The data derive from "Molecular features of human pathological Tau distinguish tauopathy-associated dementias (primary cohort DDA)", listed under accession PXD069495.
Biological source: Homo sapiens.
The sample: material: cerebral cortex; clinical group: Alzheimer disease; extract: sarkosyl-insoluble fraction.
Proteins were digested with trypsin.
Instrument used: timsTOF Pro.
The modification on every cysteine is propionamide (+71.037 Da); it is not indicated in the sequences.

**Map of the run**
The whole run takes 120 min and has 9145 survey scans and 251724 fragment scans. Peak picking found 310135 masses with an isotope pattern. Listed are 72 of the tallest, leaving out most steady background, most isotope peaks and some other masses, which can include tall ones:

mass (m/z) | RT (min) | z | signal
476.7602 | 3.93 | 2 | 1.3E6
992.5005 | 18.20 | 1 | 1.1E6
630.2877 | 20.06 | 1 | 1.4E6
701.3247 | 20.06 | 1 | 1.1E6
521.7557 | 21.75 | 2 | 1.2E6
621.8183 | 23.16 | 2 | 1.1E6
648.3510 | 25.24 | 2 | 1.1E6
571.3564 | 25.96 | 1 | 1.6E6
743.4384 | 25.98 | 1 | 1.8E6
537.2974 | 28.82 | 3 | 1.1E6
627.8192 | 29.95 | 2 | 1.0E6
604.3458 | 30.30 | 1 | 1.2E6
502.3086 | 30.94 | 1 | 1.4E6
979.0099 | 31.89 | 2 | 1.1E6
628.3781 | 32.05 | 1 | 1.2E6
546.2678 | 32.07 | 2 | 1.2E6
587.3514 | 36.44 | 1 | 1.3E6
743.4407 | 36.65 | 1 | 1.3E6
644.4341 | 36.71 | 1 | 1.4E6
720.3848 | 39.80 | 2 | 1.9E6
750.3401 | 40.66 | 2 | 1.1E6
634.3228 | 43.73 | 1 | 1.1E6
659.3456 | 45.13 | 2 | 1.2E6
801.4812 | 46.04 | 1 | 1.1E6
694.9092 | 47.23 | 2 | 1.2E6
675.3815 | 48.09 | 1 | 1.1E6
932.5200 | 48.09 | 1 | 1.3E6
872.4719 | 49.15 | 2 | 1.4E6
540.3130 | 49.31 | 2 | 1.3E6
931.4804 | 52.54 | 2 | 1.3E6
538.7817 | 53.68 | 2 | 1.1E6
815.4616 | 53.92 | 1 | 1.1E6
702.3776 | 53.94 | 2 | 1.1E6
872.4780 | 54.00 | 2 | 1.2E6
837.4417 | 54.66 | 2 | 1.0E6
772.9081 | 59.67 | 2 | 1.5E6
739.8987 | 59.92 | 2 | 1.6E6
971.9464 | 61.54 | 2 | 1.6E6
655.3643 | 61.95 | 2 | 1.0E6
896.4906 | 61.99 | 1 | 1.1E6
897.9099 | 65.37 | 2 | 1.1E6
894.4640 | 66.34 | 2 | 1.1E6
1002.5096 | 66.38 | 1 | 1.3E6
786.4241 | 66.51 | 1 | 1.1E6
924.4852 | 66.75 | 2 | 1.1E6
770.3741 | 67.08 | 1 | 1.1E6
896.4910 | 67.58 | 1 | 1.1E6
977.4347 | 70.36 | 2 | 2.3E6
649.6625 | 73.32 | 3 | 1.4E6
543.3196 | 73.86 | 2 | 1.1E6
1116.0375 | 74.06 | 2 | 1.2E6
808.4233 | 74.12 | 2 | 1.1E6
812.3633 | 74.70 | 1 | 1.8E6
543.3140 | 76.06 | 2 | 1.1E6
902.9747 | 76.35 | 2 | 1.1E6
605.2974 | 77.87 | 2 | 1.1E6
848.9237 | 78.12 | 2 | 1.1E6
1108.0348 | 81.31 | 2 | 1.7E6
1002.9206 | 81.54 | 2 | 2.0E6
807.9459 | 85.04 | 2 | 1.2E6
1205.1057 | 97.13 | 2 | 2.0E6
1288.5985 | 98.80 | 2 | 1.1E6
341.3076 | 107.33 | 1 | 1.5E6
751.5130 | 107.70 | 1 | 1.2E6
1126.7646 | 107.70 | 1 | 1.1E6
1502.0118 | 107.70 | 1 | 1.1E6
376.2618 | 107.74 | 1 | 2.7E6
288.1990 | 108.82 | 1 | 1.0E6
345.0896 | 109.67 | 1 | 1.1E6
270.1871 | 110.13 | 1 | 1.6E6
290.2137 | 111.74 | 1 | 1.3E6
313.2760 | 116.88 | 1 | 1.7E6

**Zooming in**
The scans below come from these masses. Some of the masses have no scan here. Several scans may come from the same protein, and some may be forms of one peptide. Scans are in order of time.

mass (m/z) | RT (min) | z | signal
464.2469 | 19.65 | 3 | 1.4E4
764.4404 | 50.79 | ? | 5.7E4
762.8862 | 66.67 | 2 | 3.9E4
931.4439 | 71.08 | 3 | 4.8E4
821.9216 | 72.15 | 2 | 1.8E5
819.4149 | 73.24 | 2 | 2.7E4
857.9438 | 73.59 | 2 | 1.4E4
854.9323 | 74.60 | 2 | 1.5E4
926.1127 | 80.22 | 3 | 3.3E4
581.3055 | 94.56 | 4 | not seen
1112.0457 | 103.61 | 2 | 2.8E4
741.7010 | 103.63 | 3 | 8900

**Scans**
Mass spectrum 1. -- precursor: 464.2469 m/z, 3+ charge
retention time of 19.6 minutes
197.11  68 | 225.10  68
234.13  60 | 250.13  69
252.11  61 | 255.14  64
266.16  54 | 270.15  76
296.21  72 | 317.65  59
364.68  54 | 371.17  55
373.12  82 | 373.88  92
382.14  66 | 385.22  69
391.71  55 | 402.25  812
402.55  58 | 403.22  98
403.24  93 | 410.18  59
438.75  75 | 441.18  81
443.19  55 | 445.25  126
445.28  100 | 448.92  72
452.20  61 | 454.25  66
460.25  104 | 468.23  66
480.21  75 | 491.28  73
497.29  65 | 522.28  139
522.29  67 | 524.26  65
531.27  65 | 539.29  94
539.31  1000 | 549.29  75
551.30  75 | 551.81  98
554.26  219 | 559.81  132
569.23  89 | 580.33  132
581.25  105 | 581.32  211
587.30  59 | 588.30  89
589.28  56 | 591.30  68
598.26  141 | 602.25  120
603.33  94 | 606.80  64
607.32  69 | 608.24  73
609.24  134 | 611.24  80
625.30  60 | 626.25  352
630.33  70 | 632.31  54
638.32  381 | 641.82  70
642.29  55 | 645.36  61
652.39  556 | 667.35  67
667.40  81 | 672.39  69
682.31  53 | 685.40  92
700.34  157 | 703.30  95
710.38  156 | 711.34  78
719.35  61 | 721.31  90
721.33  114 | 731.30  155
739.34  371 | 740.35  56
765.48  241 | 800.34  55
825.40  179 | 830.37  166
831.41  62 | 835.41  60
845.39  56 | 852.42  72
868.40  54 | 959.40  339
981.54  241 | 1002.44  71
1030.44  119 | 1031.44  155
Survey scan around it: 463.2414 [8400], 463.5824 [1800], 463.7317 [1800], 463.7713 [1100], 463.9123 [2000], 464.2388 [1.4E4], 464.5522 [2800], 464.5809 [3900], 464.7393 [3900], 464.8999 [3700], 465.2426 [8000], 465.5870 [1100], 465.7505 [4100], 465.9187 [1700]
Putative IDs:
1) GGASHSELIHNLR: firm
What each peak is: y3 = 402.25 | y4 = 539.31 | y4^2 = 270.15 | y5 = 652.39 | y6 = 765.48 | y8 = 981.54 | y8^2 = 491.28 | y9^2 = 559.81 | y10^2 = 603.33 | y10^3 = 402.55 | y12^2 = 667.35 | b5 = 410.18 | b7 = 626.25 | b8 = 739.34 | b9 = 852.42 | y3-NH3 = 385.22 | y4-NH3 = 522.28 | y7-H2O^2 = 438.75 | y9-NH3^2 = 551.30 | y11-NH3^2 = 630.33 | b7-H2O = 608.24 | b8-H2O = 721.33 | a7 = 598.26 | a8 = 711.34

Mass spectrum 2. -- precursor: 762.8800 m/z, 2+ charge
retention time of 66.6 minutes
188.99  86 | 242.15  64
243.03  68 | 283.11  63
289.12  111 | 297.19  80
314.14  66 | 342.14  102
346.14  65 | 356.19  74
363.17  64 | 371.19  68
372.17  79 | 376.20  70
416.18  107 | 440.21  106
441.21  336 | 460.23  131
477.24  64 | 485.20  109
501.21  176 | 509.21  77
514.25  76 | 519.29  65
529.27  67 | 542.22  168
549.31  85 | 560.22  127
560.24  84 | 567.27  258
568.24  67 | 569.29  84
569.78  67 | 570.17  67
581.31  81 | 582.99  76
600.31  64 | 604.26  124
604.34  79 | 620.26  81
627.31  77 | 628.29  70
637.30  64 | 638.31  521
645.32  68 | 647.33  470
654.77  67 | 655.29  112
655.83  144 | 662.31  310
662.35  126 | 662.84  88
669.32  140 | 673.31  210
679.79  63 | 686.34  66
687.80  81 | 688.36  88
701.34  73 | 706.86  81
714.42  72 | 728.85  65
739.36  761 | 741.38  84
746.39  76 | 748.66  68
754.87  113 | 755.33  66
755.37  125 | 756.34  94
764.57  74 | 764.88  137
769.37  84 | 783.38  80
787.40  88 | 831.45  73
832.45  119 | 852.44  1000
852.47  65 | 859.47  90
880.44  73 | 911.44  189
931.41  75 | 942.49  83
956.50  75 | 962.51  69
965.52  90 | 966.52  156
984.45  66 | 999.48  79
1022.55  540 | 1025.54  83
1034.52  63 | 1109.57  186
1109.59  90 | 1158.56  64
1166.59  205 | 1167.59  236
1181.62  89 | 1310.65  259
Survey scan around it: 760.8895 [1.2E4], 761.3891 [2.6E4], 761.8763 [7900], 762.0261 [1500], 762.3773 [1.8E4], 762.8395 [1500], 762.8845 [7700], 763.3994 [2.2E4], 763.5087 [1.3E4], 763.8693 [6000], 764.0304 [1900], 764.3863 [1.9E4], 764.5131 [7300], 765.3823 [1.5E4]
Putative IDs:
1) DVGSGSGILTACFAR: firm
What each peak is: y4 = 567.27 | y5 = 638.31 | y6 = 739.36 | y7 = 852.44 | y8 = 965.52 | y9 = 1022.55 | y10 = 1109.57 | y11 = 1166.59 | y12^2 = 627.31 | y13 = 1310.65 | y13^2 = 655.83 | b5 = 416.18 | b7 = 560.22 | b8 = 673.31 | y3-NH3 = 376.20 | y13-NH3^2 = 647.33 | b6-H2O = 485.20 | b7-H2O = 542.22 | a8 = 645.32 | y11+i = 1167.59

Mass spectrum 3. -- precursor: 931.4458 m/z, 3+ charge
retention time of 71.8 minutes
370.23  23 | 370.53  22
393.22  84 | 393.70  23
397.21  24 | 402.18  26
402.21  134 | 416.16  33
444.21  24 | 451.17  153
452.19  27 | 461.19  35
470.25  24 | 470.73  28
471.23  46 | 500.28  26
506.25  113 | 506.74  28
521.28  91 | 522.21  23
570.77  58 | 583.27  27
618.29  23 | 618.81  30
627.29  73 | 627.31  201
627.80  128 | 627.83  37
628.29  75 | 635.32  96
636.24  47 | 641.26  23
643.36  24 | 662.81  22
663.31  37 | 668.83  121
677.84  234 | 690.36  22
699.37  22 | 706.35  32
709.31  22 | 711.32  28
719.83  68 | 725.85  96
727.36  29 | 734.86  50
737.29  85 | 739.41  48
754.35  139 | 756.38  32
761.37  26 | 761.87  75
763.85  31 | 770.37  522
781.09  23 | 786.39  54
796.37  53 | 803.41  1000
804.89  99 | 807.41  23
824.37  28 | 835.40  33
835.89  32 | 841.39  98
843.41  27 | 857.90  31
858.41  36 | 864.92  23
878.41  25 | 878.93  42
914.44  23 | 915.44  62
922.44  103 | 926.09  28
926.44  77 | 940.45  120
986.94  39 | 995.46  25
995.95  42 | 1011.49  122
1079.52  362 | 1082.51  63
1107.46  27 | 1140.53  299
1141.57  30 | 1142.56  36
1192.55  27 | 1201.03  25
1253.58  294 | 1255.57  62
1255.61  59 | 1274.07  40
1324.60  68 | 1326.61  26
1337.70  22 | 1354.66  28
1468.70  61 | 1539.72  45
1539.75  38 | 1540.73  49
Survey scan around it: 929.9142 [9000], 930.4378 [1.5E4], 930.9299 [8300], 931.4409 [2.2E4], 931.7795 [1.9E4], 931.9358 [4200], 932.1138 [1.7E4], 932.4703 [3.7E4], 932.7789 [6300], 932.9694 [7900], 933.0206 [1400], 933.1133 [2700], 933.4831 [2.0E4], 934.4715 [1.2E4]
Putative IDs:
1) FINDLM[+15.9949]QVLYTNEYM[+15.9949]ATHSLTGAK: tentative
What each peak is: y12 = 1324.60 | y12^2 = 662.81 | y13^2 = 719.83 | y14 = 1539.72 | y14^2 = 770.37 | b7 = 878.41 | b11 = 1354.66 | b12 = 1468.70 | y13-NH3^2 = 711.32 | y14+i = 1540.73

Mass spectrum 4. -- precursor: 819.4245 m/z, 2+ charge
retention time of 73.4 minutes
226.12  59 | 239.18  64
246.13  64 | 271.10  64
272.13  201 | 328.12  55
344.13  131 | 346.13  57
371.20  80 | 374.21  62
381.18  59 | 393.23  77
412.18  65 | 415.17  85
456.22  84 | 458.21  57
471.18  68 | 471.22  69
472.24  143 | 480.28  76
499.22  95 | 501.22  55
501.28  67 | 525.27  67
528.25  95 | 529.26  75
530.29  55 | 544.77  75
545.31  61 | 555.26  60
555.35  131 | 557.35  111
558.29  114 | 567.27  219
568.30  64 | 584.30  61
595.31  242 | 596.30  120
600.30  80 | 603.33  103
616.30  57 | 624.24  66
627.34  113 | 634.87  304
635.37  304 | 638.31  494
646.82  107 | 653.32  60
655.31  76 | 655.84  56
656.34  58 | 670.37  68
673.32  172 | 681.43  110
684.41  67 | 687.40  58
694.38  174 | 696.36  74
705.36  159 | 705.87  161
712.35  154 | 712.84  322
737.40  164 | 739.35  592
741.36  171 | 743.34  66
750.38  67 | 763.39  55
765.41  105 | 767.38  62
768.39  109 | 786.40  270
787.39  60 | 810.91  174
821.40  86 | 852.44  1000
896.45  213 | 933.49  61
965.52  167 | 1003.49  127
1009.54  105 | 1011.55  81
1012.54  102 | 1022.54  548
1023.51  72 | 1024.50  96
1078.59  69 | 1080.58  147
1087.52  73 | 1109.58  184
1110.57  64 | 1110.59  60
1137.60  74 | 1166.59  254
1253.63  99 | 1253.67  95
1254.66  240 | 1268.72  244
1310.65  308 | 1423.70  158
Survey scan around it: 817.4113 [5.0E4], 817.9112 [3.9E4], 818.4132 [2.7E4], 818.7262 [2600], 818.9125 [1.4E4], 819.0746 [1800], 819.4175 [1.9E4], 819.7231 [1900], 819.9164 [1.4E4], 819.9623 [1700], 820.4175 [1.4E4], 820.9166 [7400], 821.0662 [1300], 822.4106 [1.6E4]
Compared with scan 2, the neutral mass is about 113.09 Da heavier. Recurring here: that scan's y6, y7, y8, y9, y10, y11, y13 and y13^2. Shifted by that mass: scan 2's b5 to 529.26 (b6 here), b7 to 673.32 (b8 here), b8 to 786.40 (b9 here).
Putative IDs:
1) LDVGSGSGILTACFAR: firm
What each peak is: y3 = 393.23 | y4 = 567.27 | y5 = 638.31 | y6 = 739.35 | y7 = 852.44 | y8 = 965.52 | y9 = 1022.54 | y10 = 1109.58 | y11 = 1166.59 | y12 = 1253.63 | y13 = 1310.65 | y13^2 = 655.84 | y14^2 = 705.36 | b5 = 472.24 | b6 = 529.26 | b7 = 616.30 | b8 = 673.32 | b9 = 786.40 | y13-H2O^2 = 646.82 | y14-H2O^2 = 696.36 | b8-H2O = 655.31 | b9-H2O = 768.39 | p-NH3^2 = 810.91 | y13^2+i = 656.34 | y14^2+i = 705.87

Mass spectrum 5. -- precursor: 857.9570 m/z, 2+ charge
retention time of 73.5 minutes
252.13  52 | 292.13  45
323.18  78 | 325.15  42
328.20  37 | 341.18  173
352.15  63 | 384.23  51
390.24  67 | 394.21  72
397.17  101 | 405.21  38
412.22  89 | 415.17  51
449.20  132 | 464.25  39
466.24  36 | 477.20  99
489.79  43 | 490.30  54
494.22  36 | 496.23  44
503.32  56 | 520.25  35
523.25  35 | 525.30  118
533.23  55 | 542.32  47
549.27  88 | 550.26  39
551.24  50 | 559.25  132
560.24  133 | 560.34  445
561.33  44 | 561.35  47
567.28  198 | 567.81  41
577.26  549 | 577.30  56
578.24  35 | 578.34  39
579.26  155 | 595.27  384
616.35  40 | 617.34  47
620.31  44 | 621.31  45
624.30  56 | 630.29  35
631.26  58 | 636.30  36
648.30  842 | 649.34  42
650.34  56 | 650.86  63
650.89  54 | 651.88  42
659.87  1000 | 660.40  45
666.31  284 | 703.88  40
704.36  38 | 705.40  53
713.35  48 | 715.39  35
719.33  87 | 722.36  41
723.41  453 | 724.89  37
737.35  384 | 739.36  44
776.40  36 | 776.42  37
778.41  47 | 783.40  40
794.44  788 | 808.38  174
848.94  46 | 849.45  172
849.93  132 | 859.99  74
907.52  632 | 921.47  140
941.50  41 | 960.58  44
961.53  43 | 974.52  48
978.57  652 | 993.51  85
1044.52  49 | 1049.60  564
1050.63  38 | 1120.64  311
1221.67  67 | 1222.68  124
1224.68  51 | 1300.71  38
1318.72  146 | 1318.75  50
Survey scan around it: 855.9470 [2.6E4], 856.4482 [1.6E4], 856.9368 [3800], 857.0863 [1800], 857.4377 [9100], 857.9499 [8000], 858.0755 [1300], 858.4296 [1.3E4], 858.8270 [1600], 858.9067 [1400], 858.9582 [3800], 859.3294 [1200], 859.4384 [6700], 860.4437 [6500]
Putative IDs:
1) TLGSNATYIAKTTVM[+15.9949]K: good
What each peak is: y6 = 723.41 | y7 = 794.44 | y8 = 907.52 | b8 = 808.38 | b9 = 921.47 | y5-H2O = 577.30 | y6-H2O = 705.40 | y11-H2O = 1224.68 | b4-H2O = 341.18 | p-H2O^2 = 848.94 | p-NH3^2 = 849.45 | internal TTVM[+15.9949] = 449.20

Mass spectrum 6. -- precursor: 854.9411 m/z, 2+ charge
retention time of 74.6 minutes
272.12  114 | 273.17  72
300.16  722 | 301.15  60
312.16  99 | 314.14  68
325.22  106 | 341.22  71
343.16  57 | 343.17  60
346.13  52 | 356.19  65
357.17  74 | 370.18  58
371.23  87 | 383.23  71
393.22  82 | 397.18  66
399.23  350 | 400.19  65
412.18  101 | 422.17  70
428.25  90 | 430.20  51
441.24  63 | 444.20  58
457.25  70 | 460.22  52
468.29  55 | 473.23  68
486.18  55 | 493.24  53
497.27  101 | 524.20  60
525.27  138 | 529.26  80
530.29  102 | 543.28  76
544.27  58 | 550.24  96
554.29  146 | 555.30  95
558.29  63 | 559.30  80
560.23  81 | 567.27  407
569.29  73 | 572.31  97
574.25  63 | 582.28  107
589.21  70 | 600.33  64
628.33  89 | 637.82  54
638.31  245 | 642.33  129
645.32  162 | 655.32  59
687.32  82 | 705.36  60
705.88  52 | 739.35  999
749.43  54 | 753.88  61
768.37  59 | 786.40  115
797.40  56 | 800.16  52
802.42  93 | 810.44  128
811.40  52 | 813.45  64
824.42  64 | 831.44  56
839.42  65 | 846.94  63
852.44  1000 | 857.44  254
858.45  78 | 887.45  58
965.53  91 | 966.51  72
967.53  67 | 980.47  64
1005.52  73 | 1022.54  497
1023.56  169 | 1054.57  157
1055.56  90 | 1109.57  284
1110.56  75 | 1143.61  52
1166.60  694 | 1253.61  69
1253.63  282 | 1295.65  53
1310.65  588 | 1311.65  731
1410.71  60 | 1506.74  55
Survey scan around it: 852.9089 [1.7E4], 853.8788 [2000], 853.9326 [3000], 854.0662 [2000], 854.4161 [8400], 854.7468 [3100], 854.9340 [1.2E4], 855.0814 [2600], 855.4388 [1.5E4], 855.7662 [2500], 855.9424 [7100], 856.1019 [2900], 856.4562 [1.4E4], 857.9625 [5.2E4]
Relative to scan 4, the neutral mass is about 71.03 Da heavier. Recurring here: that scan's y7, y8, y9, y10, y11, y12, y13 and y14^2. Shifted by that mass: scan 4's b5 to 543.28 (b6 here), b7 to 687.32 (b8 here), b9 to 857.44 (b10 here).
Putative IDs:
1) ALDVGSGSGILTACFAR: firm
What each peak is: y3 = 393.22 | y4 = 567.27 | y5 = 638.31 | y6 = 739.35 | y7 = 852.44 | y8 = 965.53 | y9 = 1022.54 | y10 = 1109.57 | y10^2 = 555.30 | y11 = 1166.60 | y12 = 1253.63 | y13 = 1310.65 | y14^2 = 705.36 | b3 = 300.16 | b4 = 399.23 | b6 = 543.28 | b8 = 687.32 | b10 = 857.44 | y4-NH3 = 550.24 | y9-NH3 = 1005.52 | y15-H2O = 1506.74 | y15-H2O^2 = 753.88 | b6-H2O = 525.27 | b7-H2O = 582.28 | b10-H2O = 839.42 | a4 = 371.23 | internal LTAC = 460.22 | y13+i = 1311.65

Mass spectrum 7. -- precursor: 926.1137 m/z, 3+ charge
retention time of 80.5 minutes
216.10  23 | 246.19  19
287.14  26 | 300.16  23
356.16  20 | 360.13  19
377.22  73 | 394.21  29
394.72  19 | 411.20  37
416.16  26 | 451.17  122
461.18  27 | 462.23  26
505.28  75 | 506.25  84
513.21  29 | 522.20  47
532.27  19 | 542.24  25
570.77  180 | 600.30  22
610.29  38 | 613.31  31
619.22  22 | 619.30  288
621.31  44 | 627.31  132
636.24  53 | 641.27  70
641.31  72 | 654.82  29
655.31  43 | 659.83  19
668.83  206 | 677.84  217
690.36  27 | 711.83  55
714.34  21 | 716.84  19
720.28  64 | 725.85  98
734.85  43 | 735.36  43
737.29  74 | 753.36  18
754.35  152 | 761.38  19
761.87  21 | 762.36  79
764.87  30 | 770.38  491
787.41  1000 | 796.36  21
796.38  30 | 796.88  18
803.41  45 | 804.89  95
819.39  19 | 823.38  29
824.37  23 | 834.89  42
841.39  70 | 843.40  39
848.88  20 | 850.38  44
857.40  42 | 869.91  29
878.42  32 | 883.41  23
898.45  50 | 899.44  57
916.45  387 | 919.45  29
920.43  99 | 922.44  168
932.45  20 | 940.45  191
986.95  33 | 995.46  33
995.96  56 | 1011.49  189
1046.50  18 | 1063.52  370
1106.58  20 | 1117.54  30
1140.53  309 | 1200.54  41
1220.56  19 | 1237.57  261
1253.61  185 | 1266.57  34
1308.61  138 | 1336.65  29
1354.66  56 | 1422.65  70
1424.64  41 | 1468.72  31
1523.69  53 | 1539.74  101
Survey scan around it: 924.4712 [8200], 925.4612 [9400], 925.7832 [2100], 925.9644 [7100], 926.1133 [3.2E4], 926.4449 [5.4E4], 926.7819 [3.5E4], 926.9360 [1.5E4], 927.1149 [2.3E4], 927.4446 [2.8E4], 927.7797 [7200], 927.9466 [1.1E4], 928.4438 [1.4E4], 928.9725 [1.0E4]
Putative IDs:
1) FINDLM[+15.9949]QVLYTNEYMATHSLTGAK: tentative
What each peak is: y12 = 1308.61 | y12^2 = 654.82 | y13 = 1422.65 | y13^2 = 711.83 | y14 = 1523.69 | y14^2 = 762.36 | b7 = 878.42 | b10 = 1253.61 | b11 = 1354.66 | b12 = 1468.72 | y14-H2O^2 = 753.36 | y15-H2O^2 = 834.89 | b11-H2O = 1336.65 | p-NH3^3 = 920.43

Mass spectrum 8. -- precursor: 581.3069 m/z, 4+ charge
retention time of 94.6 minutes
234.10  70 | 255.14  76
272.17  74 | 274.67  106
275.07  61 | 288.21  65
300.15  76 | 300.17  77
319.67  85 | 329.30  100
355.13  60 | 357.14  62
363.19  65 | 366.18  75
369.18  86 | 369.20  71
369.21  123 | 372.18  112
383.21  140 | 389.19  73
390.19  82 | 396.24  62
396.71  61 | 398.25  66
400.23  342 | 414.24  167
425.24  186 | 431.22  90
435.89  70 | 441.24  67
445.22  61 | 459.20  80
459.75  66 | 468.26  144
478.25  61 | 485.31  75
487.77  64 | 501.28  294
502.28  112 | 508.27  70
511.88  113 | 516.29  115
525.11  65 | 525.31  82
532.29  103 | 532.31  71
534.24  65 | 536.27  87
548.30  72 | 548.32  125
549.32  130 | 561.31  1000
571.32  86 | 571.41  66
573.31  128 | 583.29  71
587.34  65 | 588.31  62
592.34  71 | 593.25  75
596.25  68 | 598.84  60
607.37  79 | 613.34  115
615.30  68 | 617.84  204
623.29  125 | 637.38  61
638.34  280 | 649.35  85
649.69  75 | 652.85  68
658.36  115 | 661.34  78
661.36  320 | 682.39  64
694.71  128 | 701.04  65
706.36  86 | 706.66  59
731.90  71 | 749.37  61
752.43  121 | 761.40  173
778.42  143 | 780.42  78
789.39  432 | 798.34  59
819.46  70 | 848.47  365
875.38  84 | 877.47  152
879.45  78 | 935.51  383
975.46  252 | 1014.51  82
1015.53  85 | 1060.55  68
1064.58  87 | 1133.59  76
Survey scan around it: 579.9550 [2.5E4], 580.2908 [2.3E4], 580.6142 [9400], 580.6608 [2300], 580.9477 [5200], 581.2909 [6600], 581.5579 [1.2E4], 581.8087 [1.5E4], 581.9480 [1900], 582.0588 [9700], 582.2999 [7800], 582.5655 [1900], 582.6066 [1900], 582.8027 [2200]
Putative IDs:
1) KGVEFPMADLDALSPIHTPQR: firm
What each peak is: y3 = 400.23 | y4 = 501.28 | y5 = 638.34 | y5^2 = 319.67 | y7 = 848.47 | y8 = 935.51 | y8^2 = 468.26 | y11^2 = 617.84 | y13^2 = 731.90 | b4 = 414.24 | b5 = 561.31 | b6 = 658.36 | b7 = 789.39 | b9 = 975.46 | y3-NH3 = 383.21 | y8-NH3^2 = 459.75 | y9-NH3^2 = 516.29 | y19-NH3^2 = 1060.55 | b10-NH3^2 = 536.27 | a7 = 761.40 | internal ADL = 300.15 | internal ALSP = 369.21

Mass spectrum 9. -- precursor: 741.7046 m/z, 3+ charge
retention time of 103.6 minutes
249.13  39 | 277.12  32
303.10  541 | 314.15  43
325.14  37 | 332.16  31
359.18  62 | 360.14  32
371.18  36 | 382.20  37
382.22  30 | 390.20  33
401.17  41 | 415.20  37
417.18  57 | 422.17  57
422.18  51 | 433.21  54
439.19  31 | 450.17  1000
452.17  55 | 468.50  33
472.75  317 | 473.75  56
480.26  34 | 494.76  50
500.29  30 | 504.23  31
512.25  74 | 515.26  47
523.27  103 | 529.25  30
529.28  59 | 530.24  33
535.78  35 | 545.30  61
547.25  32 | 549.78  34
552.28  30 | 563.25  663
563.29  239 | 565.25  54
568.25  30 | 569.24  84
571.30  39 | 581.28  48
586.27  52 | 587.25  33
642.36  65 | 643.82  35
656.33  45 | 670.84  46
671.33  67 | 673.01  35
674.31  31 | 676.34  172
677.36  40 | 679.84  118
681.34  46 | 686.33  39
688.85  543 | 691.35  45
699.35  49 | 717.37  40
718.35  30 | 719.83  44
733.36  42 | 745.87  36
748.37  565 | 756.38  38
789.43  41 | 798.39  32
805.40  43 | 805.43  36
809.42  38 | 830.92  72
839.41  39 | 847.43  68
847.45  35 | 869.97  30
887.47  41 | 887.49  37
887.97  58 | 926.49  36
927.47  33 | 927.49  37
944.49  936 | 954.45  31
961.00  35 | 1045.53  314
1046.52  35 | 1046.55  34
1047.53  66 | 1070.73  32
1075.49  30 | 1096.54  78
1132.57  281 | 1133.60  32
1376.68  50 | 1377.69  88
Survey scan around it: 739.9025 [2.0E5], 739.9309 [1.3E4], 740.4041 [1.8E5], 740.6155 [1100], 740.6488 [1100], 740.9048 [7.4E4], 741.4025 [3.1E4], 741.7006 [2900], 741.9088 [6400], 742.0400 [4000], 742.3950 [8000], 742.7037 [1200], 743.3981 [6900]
Putative IDs:
1) [+42.0106]-MEFLLGNPFSTPVGQCLEK: firm
What each peak is: y4 = 563.29 | y5 = 691.35 | y6 = 748.37 | y7 = 847.43 | y8 = 944.49 | y8^2 = 472.75 | y9 = 1045.53 | y9^2 = 523.27 | y10 = 1132.57 | y12^2 = 688.85 | y13^2 = 745.87 | y15^2 = 830.92 | y16^2 = 887.47 | y17^2 = 961.00 | b2 = 303.10 | b3 = 450.17 | b4 = 563.25 | b5 = 676.34 | b6 = 733.36 | y5-NH3 = 674.31 | y8-H2O = 926.49 | y8-NH3 = 927.47 | y12-H2O^2 = 679.84 | a3 = 422.17 | internal EF-CO = 249.13 | internal EF = 277.12 | internal PFS-H2O = 314.15 | internal PFS = 332.16 | internal CLE = 417.18 | y16^2+i = 887.97 | y8-H2O+i = 927.49

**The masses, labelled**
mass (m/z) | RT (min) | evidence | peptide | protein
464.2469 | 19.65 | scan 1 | GGASHSELIHNLR | PCMT1
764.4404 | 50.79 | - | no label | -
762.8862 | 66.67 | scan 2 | DVGSGSGILTACFAR | PCMT1
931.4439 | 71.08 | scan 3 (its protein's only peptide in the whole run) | FINDLM[+15.9949]QVLYTNEYM[+15.9949]ATHSLTGAK (only a guess) | BEND6, if the peptide is right (rests on one peptide)
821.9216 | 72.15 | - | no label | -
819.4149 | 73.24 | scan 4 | LDVGSGSGILTACFAR | PCMT1
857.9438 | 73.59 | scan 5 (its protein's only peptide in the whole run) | TLGSNATYIAKTTVM[+15.9949]K | ADGRV1 (rests on one peptide)
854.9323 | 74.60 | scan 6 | ALDVGSGSGILTACFAR | PCMT1
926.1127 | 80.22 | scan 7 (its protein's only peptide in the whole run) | FINDLM[+15.9949]QVLYTNEYMATHSLTGAK (uncertain) | BEND6, if the peptide is right (rests on one peptide)
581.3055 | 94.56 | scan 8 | KGVEFPMADLDALSPIHTPQR | TOM1L2
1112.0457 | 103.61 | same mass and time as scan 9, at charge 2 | [+42.0106]-MEFLLGNPFSTPVGQCLEK | TOM1L2
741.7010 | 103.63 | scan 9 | [+42.0106]-MEFLLGNPFSTPVGQCLEK | TOM1L2

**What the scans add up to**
- Scans 1, 2, 4 and 6: 4 peptides of Protein-L-isoaspartate(D-aspartate) O-methyltransferase (PCMT1, P22061). These scans cover residues 6-18 and 82-98 of its 227 residues.
- Scans 8 and 9: 2 peptides of TOM1-like protein 2 (TOM1L2, Q6ZVM7). These scans cover residues 1-19 and 147-167 of its 507 residues.